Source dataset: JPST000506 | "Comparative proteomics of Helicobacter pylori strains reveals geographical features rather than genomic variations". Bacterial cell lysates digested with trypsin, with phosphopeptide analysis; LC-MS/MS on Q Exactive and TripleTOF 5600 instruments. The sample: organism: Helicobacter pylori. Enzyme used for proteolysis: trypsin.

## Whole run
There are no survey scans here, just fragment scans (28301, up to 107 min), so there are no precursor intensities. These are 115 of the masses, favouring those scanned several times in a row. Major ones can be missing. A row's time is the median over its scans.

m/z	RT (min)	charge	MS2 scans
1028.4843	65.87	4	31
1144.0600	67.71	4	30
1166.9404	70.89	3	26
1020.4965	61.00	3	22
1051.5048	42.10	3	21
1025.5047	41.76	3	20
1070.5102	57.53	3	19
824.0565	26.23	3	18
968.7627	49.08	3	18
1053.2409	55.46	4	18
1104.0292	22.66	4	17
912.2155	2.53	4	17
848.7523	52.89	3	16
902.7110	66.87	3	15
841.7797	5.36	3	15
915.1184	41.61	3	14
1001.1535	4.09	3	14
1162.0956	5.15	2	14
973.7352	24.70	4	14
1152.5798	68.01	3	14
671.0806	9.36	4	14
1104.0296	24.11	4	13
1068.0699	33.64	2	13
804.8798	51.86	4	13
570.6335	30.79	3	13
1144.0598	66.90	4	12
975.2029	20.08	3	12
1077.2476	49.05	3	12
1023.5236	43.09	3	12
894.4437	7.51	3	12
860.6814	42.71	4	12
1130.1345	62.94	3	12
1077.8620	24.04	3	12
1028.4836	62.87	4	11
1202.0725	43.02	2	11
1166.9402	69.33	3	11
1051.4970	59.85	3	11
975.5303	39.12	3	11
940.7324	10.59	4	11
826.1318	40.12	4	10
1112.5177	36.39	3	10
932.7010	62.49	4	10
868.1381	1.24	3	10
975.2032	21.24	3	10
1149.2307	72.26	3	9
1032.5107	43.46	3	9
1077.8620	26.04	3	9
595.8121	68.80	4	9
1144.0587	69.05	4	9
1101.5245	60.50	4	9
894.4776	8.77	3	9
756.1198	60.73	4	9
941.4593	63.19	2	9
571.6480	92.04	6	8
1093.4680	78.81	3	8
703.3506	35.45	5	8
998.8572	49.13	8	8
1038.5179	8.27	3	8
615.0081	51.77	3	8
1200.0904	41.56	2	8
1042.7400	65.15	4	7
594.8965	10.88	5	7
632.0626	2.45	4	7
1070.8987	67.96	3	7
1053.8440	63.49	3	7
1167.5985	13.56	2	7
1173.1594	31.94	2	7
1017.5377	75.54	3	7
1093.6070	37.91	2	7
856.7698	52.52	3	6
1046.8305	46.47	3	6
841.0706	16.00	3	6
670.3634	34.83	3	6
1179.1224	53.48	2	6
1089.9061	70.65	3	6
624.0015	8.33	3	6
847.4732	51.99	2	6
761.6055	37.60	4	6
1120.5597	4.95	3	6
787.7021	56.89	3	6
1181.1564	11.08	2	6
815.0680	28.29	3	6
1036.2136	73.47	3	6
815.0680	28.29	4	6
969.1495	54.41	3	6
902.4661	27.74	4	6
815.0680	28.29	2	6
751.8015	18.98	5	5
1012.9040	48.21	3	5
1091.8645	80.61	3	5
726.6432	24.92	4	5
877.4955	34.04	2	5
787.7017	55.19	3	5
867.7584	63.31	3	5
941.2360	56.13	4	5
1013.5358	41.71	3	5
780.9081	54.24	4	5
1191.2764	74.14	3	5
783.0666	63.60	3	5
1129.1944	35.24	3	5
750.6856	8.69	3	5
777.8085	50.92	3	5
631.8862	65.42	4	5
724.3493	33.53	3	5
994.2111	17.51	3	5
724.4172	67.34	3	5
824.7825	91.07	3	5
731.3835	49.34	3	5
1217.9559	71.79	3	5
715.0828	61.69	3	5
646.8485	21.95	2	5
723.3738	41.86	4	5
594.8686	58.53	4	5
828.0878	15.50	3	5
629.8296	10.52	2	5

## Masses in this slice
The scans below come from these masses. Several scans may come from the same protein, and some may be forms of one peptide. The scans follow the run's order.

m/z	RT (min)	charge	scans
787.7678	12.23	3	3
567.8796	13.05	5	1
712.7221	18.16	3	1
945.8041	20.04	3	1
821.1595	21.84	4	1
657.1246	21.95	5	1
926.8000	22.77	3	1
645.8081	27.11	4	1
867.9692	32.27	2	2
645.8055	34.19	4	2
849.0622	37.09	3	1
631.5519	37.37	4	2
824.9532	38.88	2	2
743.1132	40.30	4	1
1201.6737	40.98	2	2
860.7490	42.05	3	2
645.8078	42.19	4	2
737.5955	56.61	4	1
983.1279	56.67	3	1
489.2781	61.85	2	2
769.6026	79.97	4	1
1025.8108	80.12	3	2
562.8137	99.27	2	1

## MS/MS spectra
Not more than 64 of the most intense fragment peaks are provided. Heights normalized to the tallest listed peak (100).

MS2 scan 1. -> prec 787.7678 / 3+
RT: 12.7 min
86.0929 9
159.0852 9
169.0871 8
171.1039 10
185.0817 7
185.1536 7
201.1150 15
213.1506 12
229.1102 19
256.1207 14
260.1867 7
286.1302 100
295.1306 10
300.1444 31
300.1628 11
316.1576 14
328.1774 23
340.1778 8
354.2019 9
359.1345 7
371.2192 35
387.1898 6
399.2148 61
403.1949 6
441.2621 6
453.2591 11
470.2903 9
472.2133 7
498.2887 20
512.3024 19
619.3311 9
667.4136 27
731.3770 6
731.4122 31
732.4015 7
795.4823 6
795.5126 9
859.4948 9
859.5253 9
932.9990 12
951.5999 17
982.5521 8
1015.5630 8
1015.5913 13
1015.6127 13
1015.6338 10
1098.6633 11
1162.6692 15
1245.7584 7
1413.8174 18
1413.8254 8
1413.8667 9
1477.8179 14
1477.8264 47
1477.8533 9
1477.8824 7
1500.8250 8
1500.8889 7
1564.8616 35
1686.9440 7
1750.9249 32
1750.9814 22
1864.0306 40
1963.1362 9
Fragment assignments:
m/z 731.4122: y6
m/z 859.4948: y7
m/z 1015.5913: y9
m/z 1162.6692: y10
m/z 1477.8264: y13
m/z 1564.8616: y14
m/z 1750.9249: y15
m/z 1864.0306: y16
m/z 498.2887: b5
m/z 667.4136: y6-CH4SO
m/z 795.5126: y7-CH4SO
m/z 951.5999: y9-CH4SO
m/z 1098.6633: y10-CH4SO
m/z 1413.8254: y13-CH4SO
m/z 1686.9440: y15-CH4SO
m/z 403.1949: int(SPAF)
Putative IDs: {"VADLVLWSPAFFGVKPNM[+15.9949]IIK": "90%"}
From: Urease subunit beta (ureB, P69996)

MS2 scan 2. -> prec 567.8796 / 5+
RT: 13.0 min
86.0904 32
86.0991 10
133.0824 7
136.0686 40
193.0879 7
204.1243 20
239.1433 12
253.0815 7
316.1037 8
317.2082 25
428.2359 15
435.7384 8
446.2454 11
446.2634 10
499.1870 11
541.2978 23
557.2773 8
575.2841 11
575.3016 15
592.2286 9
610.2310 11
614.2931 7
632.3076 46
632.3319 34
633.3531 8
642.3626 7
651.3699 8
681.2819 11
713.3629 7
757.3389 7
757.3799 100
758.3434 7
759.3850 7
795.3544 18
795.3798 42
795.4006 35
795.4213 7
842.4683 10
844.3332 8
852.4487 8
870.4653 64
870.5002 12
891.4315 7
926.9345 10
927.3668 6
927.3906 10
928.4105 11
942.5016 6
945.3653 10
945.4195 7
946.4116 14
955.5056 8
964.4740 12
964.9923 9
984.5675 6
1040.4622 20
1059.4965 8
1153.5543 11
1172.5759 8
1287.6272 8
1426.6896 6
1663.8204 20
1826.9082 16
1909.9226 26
Fragment assignments:
m/z 446.2634: y3
m/z 575.3016: y4
m/z 632.3319: y5
m/z 795.3798: y6
m/z 1172.5759: y9
m/z 1287.6272: y10
m/z 891.4315: y14++
m/z 926.9345: y15++
m/z 642.3626: b6
m/z 757.3799: b7
m/z 870.4653: b8
m/z 435.7384: b8++
m/z 1663.8204: b15
m/z 1826.9082: b16
m/z 964.4740: b17++
m/z 852.4487: b8-H2O
m/z 633.3531: b12-NH3++
m/z 1909.9226: b17-H2O
m/z 842.4683: a8
m/z 86.0991: immonium L/I
Putative IDs: {"VRLGDTDLIAEVEHDYTIYGEE[+57.0215]LK": "40%", "VRLGDTDLIAEVEHDYTIYGEELK[+57.0215]": "30%", "VRLGDTDLIAEVEHDYTIYGE[+57.0215]ELK": "5%"}
Too few site-determining ions to place the modification firmly.
From: Urease subunit beta (ureB, P69996), if the peptide is right

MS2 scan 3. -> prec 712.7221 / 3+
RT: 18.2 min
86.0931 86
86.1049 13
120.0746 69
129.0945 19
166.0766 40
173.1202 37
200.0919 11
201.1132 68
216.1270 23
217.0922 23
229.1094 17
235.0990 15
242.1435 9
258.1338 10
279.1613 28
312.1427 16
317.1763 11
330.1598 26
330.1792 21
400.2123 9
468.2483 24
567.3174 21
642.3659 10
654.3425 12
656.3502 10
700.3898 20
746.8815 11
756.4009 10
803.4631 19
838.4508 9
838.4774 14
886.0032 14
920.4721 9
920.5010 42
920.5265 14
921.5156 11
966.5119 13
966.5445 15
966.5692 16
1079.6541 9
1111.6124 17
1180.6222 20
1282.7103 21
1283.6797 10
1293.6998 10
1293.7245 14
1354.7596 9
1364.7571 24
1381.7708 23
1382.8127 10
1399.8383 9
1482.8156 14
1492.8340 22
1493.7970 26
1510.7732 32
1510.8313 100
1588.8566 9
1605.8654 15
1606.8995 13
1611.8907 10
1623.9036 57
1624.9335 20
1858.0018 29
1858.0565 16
Fragment assignments: no ion series assigned
Putative IDs: no confident match

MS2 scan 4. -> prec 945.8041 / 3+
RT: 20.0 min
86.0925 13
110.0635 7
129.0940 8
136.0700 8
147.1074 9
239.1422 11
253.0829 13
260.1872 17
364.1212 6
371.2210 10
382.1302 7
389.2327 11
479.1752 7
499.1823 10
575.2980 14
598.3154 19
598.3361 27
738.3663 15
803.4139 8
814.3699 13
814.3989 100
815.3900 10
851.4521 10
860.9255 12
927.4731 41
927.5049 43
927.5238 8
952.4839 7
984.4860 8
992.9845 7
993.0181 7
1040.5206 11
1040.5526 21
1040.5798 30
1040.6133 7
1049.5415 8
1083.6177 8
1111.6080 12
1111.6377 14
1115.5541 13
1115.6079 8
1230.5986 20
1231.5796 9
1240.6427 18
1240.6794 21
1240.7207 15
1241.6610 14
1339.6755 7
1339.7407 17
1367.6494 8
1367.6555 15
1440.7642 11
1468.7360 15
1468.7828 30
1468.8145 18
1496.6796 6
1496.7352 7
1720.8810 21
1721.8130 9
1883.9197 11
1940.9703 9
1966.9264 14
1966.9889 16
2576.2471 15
Fragment assignments:
m/z 389.2327: y3
m/z 575.2980: y5
m/z 738.3663: y6
m/z 851.4521: y7
m/z 952.4839: y8
m/z 1115.5541: y9
m/z 1230.5986: y10
m/z 1367.6494: y11
m/z 1496.6796: y12
m/z 598.3361: b5
m/z 814.3989: b7
m/z 927.5049: b8
m/z 1040.5798: b9
m/z 1111.6080: b10
m/z 1240.6427: b11
m/z 1339.7407: b12
m/z 1468.7828: b13
m/z 803.4139: b14++
m/z 1720.8810: b15
m/z 860.9255: b15++
m/z 1883.9197: b16
m/z 992.9845: b17++
m/z 1049.5415: b18++
m/z 2576.2471: b22
m/z 1966.9264: b17-H2O
m/z 984.4860: b17-NH3++
m/z 1040.5206: b18-H2O++
m/z 1083.6177: a10
m/z 1440.7642: a13
m/z 479.1752: int(YGEE)
Putative IDs: {"[+57.0215]-VRLGDTDLIAEVEHDYTIYGEELK": "40%", "VRLGD[+57.0215]TDLIAEVEHDYTIYGEELK": "15%"}
Too few site-determining ions to place the modification firmly.
From: Urease subunit beta (ureB, P69996), if the peptide is right

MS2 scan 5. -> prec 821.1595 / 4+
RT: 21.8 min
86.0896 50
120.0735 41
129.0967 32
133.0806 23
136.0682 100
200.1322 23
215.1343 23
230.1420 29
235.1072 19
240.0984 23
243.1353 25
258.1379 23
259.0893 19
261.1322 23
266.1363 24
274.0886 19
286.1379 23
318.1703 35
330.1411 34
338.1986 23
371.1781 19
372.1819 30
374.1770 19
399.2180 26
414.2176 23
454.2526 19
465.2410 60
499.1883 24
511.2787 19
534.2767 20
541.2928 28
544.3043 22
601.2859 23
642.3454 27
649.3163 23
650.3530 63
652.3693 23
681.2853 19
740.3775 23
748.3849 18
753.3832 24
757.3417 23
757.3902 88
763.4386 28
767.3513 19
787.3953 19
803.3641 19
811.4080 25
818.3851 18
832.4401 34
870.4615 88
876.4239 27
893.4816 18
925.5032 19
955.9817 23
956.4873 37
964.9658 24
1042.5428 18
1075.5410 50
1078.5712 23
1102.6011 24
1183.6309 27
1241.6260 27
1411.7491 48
Fragment assignments:
m/z 465.2410: y5
m/z 650.3530: y6
m/z 763.4386: y7
m/z 511.2787: y9++
m/z 1078.5712: y10
m/z 1241.6260: y11
m/z 642.3454: b6
m/z 757.3902: b7
m/z 870.4615: b8
m/z 1183.6309: b11
m/z 1411.7491: b13
m/z 286.1379: int(LGD)
Putative IDs: {"VRLGDTDLIAEVEHDYTIYGEELK[+57.0215]FGGGK": "35%"}
From: Urease subunit beta (ureB, P69996), if the peptide is right

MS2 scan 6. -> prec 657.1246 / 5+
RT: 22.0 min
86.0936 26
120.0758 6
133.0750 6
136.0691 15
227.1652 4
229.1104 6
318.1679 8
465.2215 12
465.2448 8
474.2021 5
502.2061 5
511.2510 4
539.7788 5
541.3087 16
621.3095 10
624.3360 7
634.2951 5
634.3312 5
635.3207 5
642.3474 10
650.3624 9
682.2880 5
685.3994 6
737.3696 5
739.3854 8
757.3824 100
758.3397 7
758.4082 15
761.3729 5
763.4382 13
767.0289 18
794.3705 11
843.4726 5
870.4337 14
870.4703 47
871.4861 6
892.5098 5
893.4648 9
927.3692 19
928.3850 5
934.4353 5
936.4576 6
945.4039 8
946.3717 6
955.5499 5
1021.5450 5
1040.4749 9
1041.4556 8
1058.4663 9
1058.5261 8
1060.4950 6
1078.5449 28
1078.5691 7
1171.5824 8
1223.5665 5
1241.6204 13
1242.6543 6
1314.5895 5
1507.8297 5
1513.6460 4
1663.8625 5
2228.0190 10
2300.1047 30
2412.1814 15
Fragment assignments:
m/z 465.2448: y5
m/z 650.3624: y6
m/z 763.4382: y7
m/z 1021.5450: y9
m/z 1078.5449: y10
m/z 539.7788: y10++
m/z 1241.6204: y11
m/z 621.3095: y11++
m/z 2228.0190: y19
m/z 767.0289: y20+++
m/z 2412.1814: y21
m/z 541.3087: b5
m/z 642.3474: b6
m/z 757.3824: b7
m/z 870.4703: b8
m/z 624.3360: b6-H2O
m/z 739.3854: b7-H2O
m/z 86.0936: immonium L/I
Putative IDs: {"VRLGDTDLIAEVEHDYTIYGEELK[+57.0215]FGGGK": "40%"}
From: Urease subunit beta (ureB, P69996), if the peptide is right

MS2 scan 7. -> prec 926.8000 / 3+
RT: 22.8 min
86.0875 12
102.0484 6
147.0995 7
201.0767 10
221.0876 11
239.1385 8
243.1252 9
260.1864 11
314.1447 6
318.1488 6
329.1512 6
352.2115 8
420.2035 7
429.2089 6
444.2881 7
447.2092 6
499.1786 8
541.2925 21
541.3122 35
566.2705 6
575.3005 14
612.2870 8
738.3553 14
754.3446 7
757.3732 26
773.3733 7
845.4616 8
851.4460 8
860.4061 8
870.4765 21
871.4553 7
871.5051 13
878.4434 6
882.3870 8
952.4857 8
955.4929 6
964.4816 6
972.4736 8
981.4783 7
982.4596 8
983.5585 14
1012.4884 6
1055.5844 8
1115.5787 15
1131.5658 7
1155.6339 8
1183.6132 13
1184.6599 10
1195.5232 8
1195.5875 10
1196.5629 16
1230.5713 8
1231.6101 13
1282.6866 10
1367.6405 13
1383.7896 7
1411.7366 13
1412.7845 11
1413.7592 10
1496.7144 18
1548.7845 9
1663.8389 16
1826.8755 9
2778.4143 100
Fragment assignments:
m/z 575.3005: y5
m/z 738.3553: y6
m/z 851.4460: y7
m/z 952.4857: y8
m/z 1115.5787: y9
m/z 1230.5713: y10
m/z 1367.6405: y11
m/z 1496.7144: y12
m/z 541.3122: b5
m/z 757.3732: b7
m/z 870.4765: b8
m/z 983.5585: b9
m/z 1183.6132: b11
m/z 1282.6866: b12
m/z 1411.7366: b13
m/z 1548.7845: b14
m/z 1663.8389: b15
m/z 1826.8755: b16
m/z 964.4816: b17++
m/z 1195.5875: b21++
m/z 1196.5629: y21-H2O++
m/z 1012.4884: b18-NH3++
m/z 1155.6339: a11
Putative IDs: {"VRLGDTDLIAEVEHDYTIYGEELK": "99%"}
From: Urease subunit beta (ureB, P69996)

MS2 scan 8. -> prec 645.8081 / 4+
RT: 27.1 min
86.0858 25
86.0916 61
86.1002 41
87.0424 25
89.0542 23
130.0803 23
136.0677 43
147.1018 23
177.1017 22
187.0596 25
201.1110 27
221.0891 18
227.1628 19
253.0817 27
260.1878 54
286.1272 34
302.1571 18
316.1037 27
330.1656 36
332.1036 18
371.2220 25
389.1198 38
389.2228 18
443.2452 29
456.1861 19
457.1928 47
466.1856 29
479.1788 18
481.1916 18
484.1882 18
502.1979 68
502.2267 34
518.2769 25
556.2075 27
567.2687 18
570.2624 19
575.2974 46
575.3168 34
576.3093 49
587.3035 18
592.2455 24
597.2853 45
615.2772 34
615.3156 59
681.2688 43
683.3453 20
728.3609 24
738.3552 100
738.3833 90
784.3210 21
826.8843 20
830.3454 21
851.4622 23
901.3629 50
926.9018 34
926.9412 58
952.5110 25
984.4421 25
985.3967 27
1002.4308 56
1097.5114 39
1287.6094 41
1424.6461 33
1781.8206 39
Fragment assignments:
m/z 518.2769: y4
m/z 575.2974: y5
m/z 738.3552: y6
m/z 851.4622: y7
m/z 952.5110: y8
m/z 1424.6461: y11
m/z 826.8843: y13++
m/z 1781.8206: y14
m/z 926.9412: y15++
m/z 1097.5114: y18++
m/z 728.3609: b7
m/z 371.2220: y3-H2O
m/z 597.2853: b6-H2O
m/z 332.1036: int(DTD)
m/z 443.2452: int(TDLI)
Putative IDs: {"LGDTDLIAEVEH[+57.0215]DYTIYGEELK": "40%", "LGDTDLIAEVEHD[+57.0215]YTIYGEELK": "30%"}
Too few site-determining ions to place the modification firmly.
From: Urease subunit beta (ureB, P69996), if the peptide is right

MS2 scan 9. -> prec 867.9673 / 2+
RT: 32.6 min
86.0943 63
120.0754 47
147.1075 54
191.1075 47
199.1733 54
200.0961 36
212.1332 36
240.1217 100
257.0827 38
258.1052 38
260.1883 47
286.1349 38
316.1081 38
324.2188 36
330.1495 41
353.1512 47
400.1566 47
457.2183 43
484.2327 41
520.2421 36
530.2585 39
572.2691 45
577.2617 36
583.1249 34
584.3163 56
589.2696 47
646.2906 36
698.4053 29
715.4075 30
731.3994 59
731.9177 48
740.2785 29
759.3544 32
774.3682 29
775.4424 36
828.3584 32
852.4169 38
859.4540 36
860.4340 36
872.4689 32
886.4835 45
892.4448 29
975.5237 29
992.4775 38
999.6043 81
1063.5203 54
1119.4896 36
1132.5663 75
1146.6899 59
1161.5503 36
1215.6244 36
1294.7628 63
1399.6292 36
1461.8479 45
Fragment assignments:
m/z 715.4075: y6
m/z 999.6043: y9
m/z 1146.6899: y10
m/z 1461.8479: y13
m/z 589.2696: b5
m/z 892.4448: b8
m/z 698.4053: y6-NH3
m/z 859.4540: precursor-NH3++
m/z 86.0943: immonium L/I
Putative IDs: {"WSPAFFGVKPNMIIK": "55%"}
From: Urease subunit beta (ureB, P69996), if the peptide is right

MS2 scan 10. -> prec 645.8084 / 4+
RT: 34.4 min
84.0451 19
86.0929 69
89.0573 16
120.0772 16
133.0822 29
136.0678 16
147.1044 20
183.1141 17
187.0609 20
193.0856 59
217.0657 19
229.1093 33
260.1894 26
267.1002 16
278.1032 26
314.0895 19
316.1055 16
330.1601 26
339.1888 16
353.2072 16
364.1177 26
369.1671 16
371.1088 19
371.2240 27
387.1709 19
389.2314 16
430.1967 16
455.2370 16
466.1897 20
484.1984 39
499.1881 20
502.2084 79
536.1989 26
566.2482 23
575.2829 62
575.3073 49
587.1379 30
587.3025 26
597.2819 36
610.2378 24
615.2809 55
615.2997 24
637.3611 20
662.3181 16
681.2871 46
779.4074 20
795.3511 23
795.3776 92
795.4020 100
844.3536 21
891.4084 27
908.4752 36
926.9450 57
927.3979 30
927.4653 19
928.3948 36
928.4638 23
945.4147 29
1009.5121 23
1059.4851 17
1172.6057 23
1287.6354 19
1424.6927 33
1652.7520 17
Fragment assignments:
m/z 575.3073: y4
m/z 795.3776: y6
m/z 908.4752: y7
m/z 1009.5121: y8
m/z 1172.6057: y9
m/z 1287.6354: y10
m/z 1424.6927: y11
m/z 1652.7520: y13
m/z 891.4084: y14++
m/z 926.9450: y15++
m/z 502.2084: b5
m/z 615.2997: b6
m/z 928.4638: b9
m/z 371.2240: y3-H2O
m/z 484.1984: b5-H2O
m/z 597.2819: b6-H2O
m/z 587.3025: a6
m/z 536.1989: int(YGE[+57.0215]E)
m/z 84.0451: immonium E-H2O
Putative IDs: {"LGDTDLIAEVEHDYTIYGE[+57.0215]ELK": "25%", "LGDTDLIAEVEHDYTIYGEELK[+57.0215]": "15%", "LGDTDLIAEVEHDYTIYGEE[+57.0215]LK": "15%"}
Too few site-determining ions to place the modification firmly.
From: Urease subunit beta (ureB, P69996), if the peptide is right

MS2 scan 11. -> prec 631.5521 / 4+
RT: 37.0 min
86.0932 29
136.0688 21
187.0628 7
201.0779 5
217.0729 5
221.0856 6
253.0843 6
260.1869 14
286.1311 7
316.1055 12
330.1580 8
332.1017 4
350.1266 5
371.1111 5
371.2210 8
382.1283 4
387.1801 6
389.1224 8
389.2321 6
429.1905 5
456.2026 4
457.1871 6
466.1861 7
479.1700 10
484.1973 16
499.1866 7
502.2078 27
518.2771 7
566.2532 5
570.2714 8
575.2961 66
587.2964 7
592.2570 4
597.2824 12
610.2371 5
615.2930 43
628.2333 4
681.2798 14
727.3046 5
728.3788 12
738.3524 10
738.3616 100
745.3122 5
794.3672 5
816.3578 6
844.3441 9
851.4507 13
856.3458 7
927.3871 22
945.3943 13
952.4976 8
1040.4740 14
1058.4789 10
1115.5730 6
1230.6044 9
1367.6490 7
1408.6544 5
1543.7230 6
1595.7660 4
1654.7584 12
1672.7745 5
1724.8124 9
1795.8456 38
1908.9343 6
Relative to scan 7, the neutral mass is about 255.20 Da lighter. Shared peaks include that scan's y5, y6, y7, y8, y9 and y11. Moved by the same mass: that scan's b15 to 1408.6544 (b13 here).
Fragment assignments:
m/z 389.2321: y3
m/z 518.2771: y4
m/z 575.2961: y5
m/z 738.3616: y6
m/z 851.4507: y7
m/z 952.4976: y8
m/z 1115.5730: y9
m/z 1230.6044: y10
m/z 1367.6490: y11
m/z 1595.7660: y13
m/z 1724.8124: y14
m/z 1795.8456: y15
m/z 1908.9343: y16
m/z 387.1801: b4
m/z 502.2078: b5
m/z 615.2930: b6
m/z 728.3788: b7
m/z 1408.6544: b13
m/z 1672.7745: b15
m/z 484.1973: b5-H2O
m/z 597.2824: b6-H2O
m/z 1654.7584: b15-H2O
Putative IDs: {"LGDTDLIAEVEHDYTIYGEELK": "99%"}
From: Urease subunit beta (ureB, P69996)

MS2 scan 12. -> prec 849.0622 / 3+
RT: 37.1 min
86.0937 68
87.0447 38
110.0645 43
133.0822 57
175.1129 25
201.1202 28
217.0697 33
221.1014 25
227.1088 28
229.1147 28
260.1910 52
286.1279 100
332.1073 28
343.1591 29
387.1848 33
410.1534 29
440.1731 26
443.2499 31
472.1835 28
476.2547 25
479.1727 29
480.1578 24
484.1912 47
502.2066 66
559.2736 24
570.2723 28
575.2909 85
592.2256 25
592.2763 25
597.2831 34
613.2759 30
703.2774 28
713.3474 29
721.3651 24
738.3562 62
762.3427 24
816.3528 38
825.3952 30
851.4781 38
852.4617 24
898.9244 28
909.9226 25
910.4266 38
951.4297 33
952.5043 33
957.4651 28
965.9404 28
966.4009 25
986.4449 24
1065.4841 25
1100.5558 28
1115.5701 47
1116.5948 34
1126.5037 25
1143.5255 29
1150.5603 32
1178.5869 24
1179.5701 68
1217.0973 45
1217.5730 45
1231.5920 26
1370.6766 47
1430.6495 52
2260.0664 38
Fragment assignments:
m/z 738.3562: y6
m/z 952.5043: y8
m/z 1115.5701: y9
m/z 965.9404: y16++
m/z 2260.0664: y19
m/z 387.1848: b4
m/z 502.2066: b5
m/z 1430.6495: b13
m/z 1143.5255: b20++
m/z 597.2831: b6-H2O
m/z 332.1073: int(DTD)
m/z 443.2499: int(TDLI)
m/z 86.0937: immonium L/I
Putative IDs: {"LGDTDLIAEVEHDYTIYGEELK + a sodium ion in place of a proton (+21.982 Da) (site open)": "40%"}
From: Urease subunit beta (ureB, P69996), if the peptide is right

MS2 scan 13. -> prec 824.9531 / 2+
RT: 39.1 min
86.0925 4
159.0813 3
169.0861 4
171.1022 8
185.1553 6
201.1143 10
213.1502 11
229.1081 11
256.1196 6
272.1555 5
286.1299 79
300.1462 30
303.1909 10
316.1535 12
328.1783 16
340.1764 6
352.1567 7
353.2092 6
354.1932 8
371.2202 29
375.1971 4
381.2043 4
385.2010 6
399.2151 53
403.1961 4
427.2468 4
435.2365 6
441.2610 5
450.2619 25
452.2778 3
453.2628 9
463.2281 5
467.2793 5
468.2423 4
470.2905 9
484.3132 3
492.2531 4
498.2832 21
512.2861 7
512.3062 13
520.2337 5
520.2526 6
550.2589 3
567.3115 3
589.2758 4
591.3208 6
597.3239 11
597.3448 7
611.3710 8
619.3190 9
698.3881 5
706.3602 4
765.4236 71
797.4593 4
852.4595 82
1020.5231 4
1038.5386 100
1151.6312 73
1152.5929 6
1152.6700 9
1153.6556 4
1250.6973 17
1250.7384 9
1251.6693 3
Relative to scan 1, this peptide measures about 712.39 Da lighter. Recurring here: scan 1's b5. Shifted by that mass: scan 1's y13 to 765.4236 (y7 here), y14 to 852.4595 (y8 here), y15 to 1038.5386 (y9 here), y16 to 1151.6312 (y10 here).
Fragment assignments:
m/z 597.3448: y5
m/z 765.4236: y7
m/z 852.4595: y8
m/z 1038.5386: y9
m/z 1151.6312: y10
m/z 1250.6973: y11
m/z 498.2832: b5
m/z 611.3710: b6
m/z 797.4593: b7
m/z 1020.5231: y9-H2O
m/z 567.3115: y10-H2O++
m/z 403.1961: int(SPAF)
m/z 520.2526: int(PAFFG)
m/z 619.3190: int(PAFFGV)
Putative IDs: {"VADLVLWSPAFFGVK": "90%"}
From: Urease subunit beta (ureB, P69996)

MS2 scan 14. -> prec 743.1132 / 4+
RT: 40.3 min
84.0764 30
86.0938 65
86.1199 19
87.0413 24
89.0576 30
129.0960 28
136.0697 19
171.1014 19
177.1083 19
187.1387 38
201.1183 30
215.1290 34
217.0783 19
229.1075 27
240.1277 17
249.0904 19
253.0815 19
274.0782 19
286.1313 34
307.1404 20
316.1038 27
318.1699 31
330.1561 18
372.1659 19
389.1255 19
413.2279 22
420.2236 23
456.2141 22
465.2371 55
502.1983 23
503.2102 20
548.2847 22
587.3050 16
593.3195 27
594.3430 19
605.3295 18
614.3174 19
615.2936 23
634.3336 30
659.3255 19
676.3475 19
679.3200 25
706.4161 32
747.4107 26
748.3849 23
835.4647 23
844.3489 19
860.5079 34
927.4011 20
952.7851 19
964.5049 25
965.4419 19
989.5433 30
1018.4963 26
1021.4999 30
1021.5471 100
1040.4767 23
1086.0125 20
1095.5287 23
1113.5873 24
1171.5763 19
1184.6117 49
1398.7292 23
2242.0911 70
Relative to scan 11, the neutral mass is about 446.24 Da heavier. The peaks in common include that scan's b6. Shifted by that mass: that scan's y3 to 835.4647 (y8 here), y4 to 964.5049 (y9 here), y5 to 1021.5471 (y10 here), y6 to 1184.6117 (y11 here), y8 to 1398.7292 (y13 here).
Fragment assignments:
m/z 465.2371: y5
m/z 706.4161: y7
m/z 835.4647: y8
m/z 964.5049: y9
m/z 1021.5471: y10
m/z 1184.6117: y11
m/z 1398.7292: y13
m/z 1021.4999: y18++
m/z 1086.0125: y19++
m/z 2242.0911: y20
m/z 952.7851: y26+++
m/z 615.2936: b6
m/z 587.3050: a6
m/z 389.1255: int(GDTD)
m/z 86.0938: immonium L/I
Putative IDs: {"LGDTDLIAEVEHDYTIYGEELKFGGGK": "90%"}
From: Urease subunit beta (ureB, P69996)

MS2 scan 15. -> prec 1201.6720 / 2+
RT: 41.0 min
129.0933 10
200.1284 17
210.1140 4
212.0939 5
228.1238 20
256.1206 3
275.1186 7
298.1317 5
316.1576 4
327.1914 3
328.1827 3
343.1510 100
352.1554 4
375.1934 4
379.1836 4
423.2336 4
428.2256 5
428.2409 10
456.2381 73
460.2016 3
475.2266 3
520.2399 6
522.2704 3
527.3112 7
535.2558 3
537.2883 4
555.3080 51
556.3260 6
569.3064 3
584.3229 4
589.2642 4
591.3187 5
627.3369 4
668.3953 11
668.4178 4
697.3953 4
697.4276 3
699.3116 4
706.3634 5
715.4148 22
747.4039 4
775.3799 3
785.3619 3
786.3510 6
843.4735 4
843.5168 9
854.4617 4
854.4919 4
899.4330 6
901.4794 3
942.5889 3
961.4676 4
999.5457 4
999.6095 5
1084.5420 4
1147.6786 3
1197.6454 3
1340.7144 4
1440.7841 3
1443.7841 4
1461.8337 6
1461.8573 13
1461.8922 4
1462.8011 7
Fragment assignments:
m/z 715.4148: y6
m/z 843.5168: y7
m/z 942.5889: y8
m/z 999.6095: y9
m/z 1461.8337: y13
m/z 456.2381: b4
m/z 555.3080: b5
m/z 668.3953: b6
m/z 854.4919: b7
Putative IDs: {"[+57.0215]-VADLVLWSPAFFGVKPNMIIK": "40%"}
From: Urease subunit beta (ureB, P69996), if the peptide is right

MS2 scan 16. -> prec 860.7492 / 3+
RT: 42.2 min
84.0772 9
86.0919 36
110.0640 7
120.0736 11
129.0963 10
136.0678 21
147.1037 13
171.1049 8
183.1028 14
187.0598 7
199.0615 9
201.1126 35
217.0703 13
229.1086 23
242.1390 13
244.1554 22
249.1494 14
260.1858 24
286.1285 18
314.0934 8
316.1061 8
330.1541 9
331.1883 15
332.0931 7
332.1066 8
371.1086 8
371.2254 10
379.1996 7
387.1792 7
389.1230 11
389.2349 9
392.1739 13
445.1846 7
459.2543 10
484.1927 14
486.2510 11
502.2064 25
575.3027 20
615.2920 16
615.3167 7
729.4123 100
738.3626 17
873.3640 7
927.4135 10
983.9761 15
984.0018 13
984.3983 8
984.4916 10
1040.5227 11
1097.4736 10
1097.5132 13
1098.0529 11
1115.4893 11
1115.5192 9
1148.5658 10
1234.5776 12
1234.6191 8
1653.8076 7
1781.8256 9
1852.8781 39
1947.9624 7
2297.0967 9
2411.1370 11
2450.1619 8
Fragment assignments:
m/z 389.2349: y3
m/z 575.3027: y5
m/z 738.3626: y6
m/z 1781.8256: y14
m/z 1852.8781: y15
m/z 1097.5132: y18++
m/z 387.1792: b4
m/z 502.2064: b5
m/z 615.2920: b6
m/z 371.2254: y3-H2O
m/z 1947.9624: y16-H2O
m/z 2450.1619: y21-NH3
m/z 484.1927: b5-H2O
Putative IDs: {"LGDTDLIAEVEH[+57.0215]DYTIYGEELK": "25%", "LGDTDLIAEVEHD[+57.0215]YTIYGEELK": "5%"}
Too few site-determining ions to place the modification firmly.
From: Urease subunit beta (ureB, P69996), if the peptide is right

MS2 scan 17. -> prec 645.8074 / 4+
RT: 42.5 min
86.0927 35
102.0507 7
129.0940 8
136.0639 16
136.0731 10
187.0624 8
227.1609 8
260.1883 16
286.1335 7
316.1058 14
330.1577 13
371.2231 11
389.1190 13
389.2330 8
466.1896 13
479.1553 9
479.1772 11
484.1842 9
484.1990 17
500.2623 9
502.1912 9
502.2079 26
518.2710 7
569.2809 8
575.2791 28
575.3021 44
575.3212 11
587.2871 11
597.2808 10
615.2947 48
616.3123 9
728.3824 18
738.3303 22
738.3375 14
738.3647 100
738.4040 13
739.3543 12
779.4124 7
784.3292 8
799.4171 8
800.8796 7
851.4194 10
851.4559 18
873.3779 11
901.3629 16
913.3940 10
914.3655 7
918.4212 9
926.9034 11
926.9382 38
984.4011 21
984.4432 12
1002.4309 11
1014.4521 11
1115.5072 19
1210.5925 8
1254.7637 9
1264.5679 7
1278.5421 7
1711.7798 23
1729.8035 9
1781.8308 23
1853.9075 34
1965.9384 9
Fragment assignments:
m/z 389.2330: y3
m/z 575.3021: y5
m/z 738.3647: y6
m/z 851.4559: y7
m/z 1781.8308: y14
m/z 926.9382: y15++
m/z 1965.9384: y16
m/z 502.2079: b5
m/z 615.2947: b6
m/z 728.3824: b7
m/z 799.4171: b8
m/z 1729.8035: b15
m/z 371.2231: y3-H2O
m/z 500.2623: y4-H2O
m/z 918.4212: y15-NH3++
m/z 484.1990: b5-H2O
m/z 597.2808: b6-H2O
m/z 1711.7798: b15-H2O
m/z 479.1772: int(YGEE)
m/z 136.0731: immonium Y
Putative IDs: {"LGDTDLIAEVEH[+57.0215]DYTIYGEELK": "25%"}
From: Urease subunit beta (ureB, P69996), if the peptide is right

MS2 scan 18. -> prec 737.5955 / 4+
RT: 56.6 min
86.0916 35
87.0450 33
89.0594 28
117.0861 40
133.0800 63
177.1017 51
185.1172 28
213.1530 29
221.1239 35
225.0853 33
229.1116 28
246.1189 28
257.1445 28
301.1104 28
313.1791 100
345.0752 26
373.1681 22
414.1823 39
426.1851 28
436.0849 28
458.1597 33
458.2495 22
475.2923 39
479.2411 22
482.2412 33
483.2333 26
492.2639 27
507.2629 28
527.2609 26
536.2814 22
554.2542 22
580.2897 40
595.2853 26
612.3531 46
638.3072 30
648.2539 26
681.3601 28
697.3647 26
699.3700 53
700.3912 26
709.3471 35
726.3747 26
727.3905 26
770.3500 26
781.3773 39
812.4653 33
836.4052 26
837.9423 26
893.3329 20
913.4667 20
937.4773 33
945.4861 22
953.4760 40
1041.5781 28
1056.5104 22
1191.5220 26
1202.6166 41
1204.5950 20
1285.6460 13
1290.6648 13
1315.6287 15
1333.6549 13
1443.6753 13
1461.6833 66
Fragment assignments:
m/z 475.2923: y4
m/z 612.3531: y5
m/z 699.3700: y6
m/z 812.4653: y7
m/z 1041.5781: y9
m/z 1461.6833: y12
m/z 726.3747: b7
m/z 681.3601: y6-H2O
m/z 1315.6287: y11-NH3
m/z 1443.6753: y12-H2O
m/z 709.3471: b7-NH3
m/z 937.4773: b9-NH3
Putative IDs: {"IAQIGNEIDC[+57.0215]C[+57.0215]IVEMC[+57.0215]QTLSHSLQK": "90%"}
From: Endonuclease MutS2 (mutS2, O25338)

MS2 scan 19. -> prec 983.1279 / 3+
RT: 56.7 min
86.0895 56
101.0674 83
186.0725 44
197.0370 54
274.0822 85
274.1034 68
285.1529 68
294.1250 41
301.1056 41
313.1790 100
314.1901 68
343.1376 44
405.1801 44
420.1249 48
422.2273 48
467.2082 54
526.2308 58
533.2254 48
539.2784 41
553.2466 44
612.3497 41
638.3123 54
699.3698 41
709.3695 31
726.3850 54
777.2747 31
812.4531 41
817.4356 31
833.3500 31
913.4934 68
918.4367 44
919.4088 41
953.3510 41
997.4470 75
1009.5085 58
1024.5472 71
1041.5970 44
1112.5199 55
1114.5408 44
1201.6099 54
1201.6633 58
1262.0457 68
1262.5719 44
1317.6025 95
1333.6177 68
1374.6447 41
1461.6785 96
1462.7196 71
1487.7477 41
Same neutral mass as scan 18, at another charge and at about the same time. The peaks in common include scan 18's b7, y5, y6, y7 and y12.
Fragment assignments:
m/z 612.3497: y5
m/z 699.3698: y6
m/z 812.4531: y7
m/z 913.4934: y8
m/z 1201.6099: y10
m/z 1461.6785: y12
m/z 997.4470: y16++
m/z 726.3850: b7
m/z 1114.5408: b10
m/z 1024.5472: y9-NH3
m/z 285.1529: int(IGN)
Putative IDs: {"IAQIGNEIDC[+57.0215]C[+57.0215]IVEMC[+57.0215]QTLSHSLQK": "90%"}
From: Endonuclease MutS2 (mutS2, O25338)

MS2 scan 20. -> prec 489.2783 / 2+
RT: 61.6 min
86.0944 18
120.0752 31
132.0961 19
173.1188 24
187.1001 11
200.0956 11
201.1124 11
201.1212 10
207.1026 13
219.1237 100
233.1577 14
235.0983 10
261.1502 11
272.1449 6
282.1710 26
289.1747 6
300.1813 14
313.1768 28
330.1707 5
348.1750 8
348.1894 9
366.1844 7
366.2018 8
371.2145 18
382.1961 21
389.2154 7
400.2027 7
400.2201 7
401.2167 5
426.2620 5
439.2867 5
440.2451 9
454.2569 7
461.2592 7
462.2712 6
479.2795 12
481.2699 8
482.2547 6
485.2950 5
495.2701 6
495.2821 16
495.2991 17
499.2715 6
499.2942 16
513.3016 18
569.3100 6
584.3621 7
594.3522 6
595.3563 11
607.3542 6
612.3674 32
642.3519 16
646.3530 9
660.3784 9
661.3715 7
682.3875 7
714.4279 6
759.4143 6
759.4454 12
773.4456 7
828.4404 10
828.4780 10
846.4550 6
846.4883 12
Fragment assignments:
m/z 366.2018: y3
m/z 479.2795: y4
m/z 607.3542: y5
m/z 499.2942: b5
m/z 612.3674: b6
m/z 759.4454: b7
m/z 846.4883: b8
m/z 201.1212: y2-H2O
m/z 348.1894: y3-H2O
m/z 660.3784: y6-H2O
m/z 661.3715: y6-NH3
m/z 773.4456: y7-H2O
m/z 481.2699: b5-H2O
m/z 482.2547: b5-NH3
m/z 594.3522: b6-H2O
m/z 595.3563: b6-NH3
m/z 828.4780: b8-H2O
m/z 400.2201: int(SLAQ)
m/z 86.0944: immonium L/I
Putative IDs: {"VSLAQLFSI": "95%"}
From: Urease subunit beta (ureB, P69996)

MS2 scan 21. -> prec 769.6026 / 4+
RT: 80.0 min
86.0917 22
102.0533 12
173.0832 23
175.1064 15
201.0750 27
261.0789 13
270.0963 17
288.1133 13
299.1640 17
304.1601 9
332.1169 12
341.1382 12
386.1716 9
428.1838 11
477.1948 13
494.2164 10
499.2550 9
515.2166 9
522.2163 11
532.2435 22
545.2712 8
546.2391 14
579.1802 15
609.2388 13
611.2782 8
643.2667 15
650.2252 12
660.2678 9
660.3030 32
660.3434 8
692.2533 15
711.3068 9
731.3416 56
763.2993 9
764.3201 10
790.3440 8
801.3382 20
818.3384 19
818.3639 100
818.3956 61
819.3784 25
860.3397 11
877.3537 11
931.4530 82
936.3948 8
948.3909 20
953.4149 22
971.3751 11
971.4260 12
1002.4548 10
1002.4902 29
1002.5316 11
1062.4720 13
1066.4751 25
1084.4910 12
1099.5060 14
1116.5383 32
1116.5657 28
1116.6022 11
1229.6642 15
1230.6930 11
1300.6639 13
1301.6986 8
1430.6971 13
Fragment assignments:
m/z 304.1601: y2
m/z 532.2435: y4
m/z 660.3030: y5
m/z 731.3416: y6
m/z 818.3639: y7
m/z 931.4530: y8
m/z 1002.4902: y9
m/z 1116.5383: y10
m/z 1300.6639: y12
m/z 288.1133: b3
m/z 522.2163: b5
m/z 1084.4910: b10
m/z 515.2166: y4-NH3
m/z 643.2667: y5-NH3
m/z 801.3382: y7-NH3
m/z 1099.5060: y10-NH3
m/z 1066.4751: b10-H2O
m/z 428.1838: int(AQNN)
m/z 102.0533: immonium E
Putative IDs: {"AESAYSFNTLIASC[+57.0215]MEALNALSAQNNER": "90%"}
From: Leucine--tRNA ligase (leuS, P56457)

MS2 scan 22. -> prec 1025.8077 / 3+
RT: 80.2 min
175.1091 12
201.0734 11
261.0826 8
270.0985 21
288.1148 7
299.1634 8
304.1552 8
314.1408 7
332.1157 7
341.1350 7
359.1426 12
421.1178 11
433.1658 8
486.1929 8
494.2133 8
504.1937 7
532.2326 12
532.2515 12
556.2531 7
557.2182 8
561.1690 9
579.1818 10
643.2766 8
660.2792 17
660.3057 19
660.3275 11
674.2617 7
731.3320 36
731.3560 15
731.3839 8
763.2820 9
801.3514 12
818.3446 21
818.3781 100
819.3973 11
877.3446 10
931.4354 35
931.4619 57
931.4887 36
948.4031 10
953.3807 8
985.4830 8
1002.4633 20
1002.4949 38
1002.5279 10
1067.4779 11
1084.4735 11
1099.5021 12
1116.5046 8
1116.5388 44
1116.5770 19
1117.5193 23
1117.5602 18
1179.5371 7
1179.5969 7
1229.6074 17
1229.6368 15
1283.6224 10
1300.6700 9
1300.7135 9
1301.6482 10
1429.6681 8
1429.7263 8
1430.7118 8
The same neutral mass as scan 21, in a different charge state and at about the same time. Shared peaks include scan 21's y4, y5, y6, y7, y8, y9, y10 and y12.
Fragment assignments:
m/z 532.2515: y4
m/z 660.3057: y5
m/z 731.3320: y6
m/z 818.3781: y7
m/z 931.4619: y8
m/z 1002.4949: y9
m/z 1116.5388: y10
m/z 1229.6368: y11
m/z 1300.6700: y12
m/z 1429.7263: y13
m/z 288.1148: b3
m/z 1084.4735: b10
m/z 643.2766: y5-NH3
m/z 801.3514: y7-NH3
m/z 985.4830: y9-NH3
m/z 1099.5021: y10-NH3
m/z 1283.6224: y12-NH3
m/z 1429.6681: y26-NH3++
m/z 1067.4779: b10-NH3
m/z 486.1929: int(QNNE)
Putative IDs: {"AESAYSFNTLIASC[+57.0215]MEALNALSAQNNER": "75%", "AESAYAFNTLIASC[+57.0215]M[+15.9949]EALNALSAQNNER": "10%", "SESAYAFNTLIASC[+57.0215]MEALNALSAQNNER": "5%"}
Different peptides fit this precursor.
From: Leucine--tRNA ligase (leuS, P56457), if the peptide is right

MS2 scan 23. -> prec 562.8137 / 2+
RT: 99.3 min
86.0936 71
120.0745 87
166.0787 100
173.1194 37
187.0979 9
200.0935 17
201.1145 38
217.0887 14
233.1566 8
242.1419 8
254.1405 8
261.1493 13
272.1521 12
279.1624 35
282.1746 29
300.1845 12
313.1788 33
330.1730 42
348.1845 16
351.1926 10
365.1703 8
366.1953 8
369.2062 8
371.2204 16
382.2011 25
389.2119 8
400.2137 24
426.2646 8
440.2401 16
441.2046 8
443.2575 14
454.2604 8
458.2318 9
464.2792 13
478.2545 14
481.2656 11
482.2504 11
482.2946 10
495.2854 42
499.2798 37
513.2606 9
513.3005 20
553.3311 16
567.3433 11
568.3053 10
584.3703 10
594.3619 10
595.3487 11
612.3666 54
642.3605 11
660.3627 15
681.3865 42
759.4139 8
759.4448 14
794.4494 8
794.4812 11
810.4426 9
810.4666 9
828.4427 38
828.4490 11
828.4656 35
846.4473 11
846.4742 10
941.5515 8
Compared with scan 20, this peptide measures about 147.07 Da heavier. Shared peaks include scan 20's b6, b7 and b8. Moved by the same mass: that scan's y3 to 513.2606 (y4 here).
Fragment assignments:
m/z 279.1624: y2
m/z 366.1953: y3
m/z 513.2606: y4
m/z 300.1845: b3
m/z 371.2204: b4
m/z 499.2798: b5
m/z 612.3666: b6
m/z 759.4448: b7
m/z 846.4742: b8
m/z 348.1845: y3-H2O
m/z 282.1746: b3-H2O
m/z 481.2656: b5-H2O
m/z 482.2504: b5-NH3
m/z 594.3619: b6-H2O
m/z 595.3487: b6-NH3
m/z 828.4656: b8-H2O
m/z 941.5515: b9-H2O
m/z 584.3703: a6
m/z 389.2119: int(QLF)
m/z 400.2137: int(SLAQ)
m/z 426.2646: int(LAQL)
m/z 86.0936: immonium L/I
Putative IDs: {"VSLAQLFSIF": "90%"}
From: Urease subunit beta (ureB, P69996)

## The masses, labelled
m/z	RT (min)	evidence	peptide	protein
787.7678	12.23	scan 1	VADLVLWSPAFFGVKPNM[+15.9949]IIK	ureB
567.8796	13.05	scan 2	VRLGDTDLIAEVEHDYTIYGEE[+57.0215]LK (only a guess)	ureB, if the peptide is right
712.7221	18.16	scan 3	unknown	-
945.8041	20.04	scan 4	[+57.0215]-VRLGDTDLIAEVEHDYTIYGEELK (only a guess)	ureB, if the peptide is right
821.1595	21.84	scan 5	VRLGDTDLIAEVEHDYTIYGEELK[+57.0215]FGGGK (only a guess)	ureB, if the peptide is right
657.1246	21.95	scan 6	VRLGDTDLIAEVEHDYTIYGEELK[+57.0215]FGGGK (only a guess)	ureB, if the peptide is right
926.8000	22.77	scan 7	VRLGDTDLIAEVEHDYTIYGEELK	ureB
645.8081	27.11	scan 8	LGDTDLIAEVEH[+57.0215]DYTIYGEELK (only a guess)	ureB, if the peptide is right
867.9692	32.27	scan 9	WSPAFFGVKPNMIIK (uncertain)	ureB, if the peptide is right
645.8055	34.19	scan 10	LGDTDLIAEVEHDYTIYGE[+57.0215]ELK (only a guess)	ureB, if the peptide is right
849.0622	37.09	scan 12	LGDTDLIAEVEHDYTIYGEELK and a sodium ion in place of a proton (+21.982 Da), position not fixed by the fragments (only a guess)	ureB, if the peptide is right
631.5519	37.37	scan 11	LGDTDLIAEVEHDYTIYGEELK	ureB
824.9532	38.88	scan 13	VADLVLWSPAFFGVK	ureB
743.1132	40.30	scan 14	LGDTDLIAEVEHDYTIYGEELKFGGGK	ureB
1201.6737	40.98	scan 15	[+57.0215]-VADLVLWSPAFFGVKPNMIIK (only a guess)	ureB, if the peptide is right
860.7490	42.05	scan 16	LGDTDLIAEVEH[+57.0215]DYTIYGEELK (only a guess)	ureB, if the peptide is right
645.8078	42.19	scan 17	LGDTDLIAEVEH[+57.0215]DYTIYGEELK (only a guess)	ureB, if the peptide is right
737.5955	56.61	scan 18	IAQIGNEIDC[+57.0215]C[+57.0215]IVEMC[+57.0215]QTLSHSLQK	mutS2
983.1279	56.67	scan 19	IAQIGNEIDC[+57.0215]C[+57.0215]IVEMC[+57.0215]QTLSHSLQK	mutS2
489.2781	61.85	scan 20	VSLAQLFSI	ureB
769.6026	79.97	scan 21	AESAYSFNTLIASC[+57.0215]MEALNALSAQNNER	leuS
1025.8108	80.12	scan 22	AESAYSFNTLIASC[+57.0215]MEALNALSAQNNER (uncertain)	leuS, if the peptide is right
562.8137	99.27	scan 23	VSLAQLFSIF	ureB

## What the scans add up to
- Scans 1, 7, 11, 13, 14, 20 and 23: 7 peptides of Urease subunit beta (ureB, P69996). These scans cover residues 21-49, 431-451 and 560-569 of its 569 residues. Scans 2, 4, 5, 6, 8, 9, 10, 12, 15, 16 and 17 may belong here too.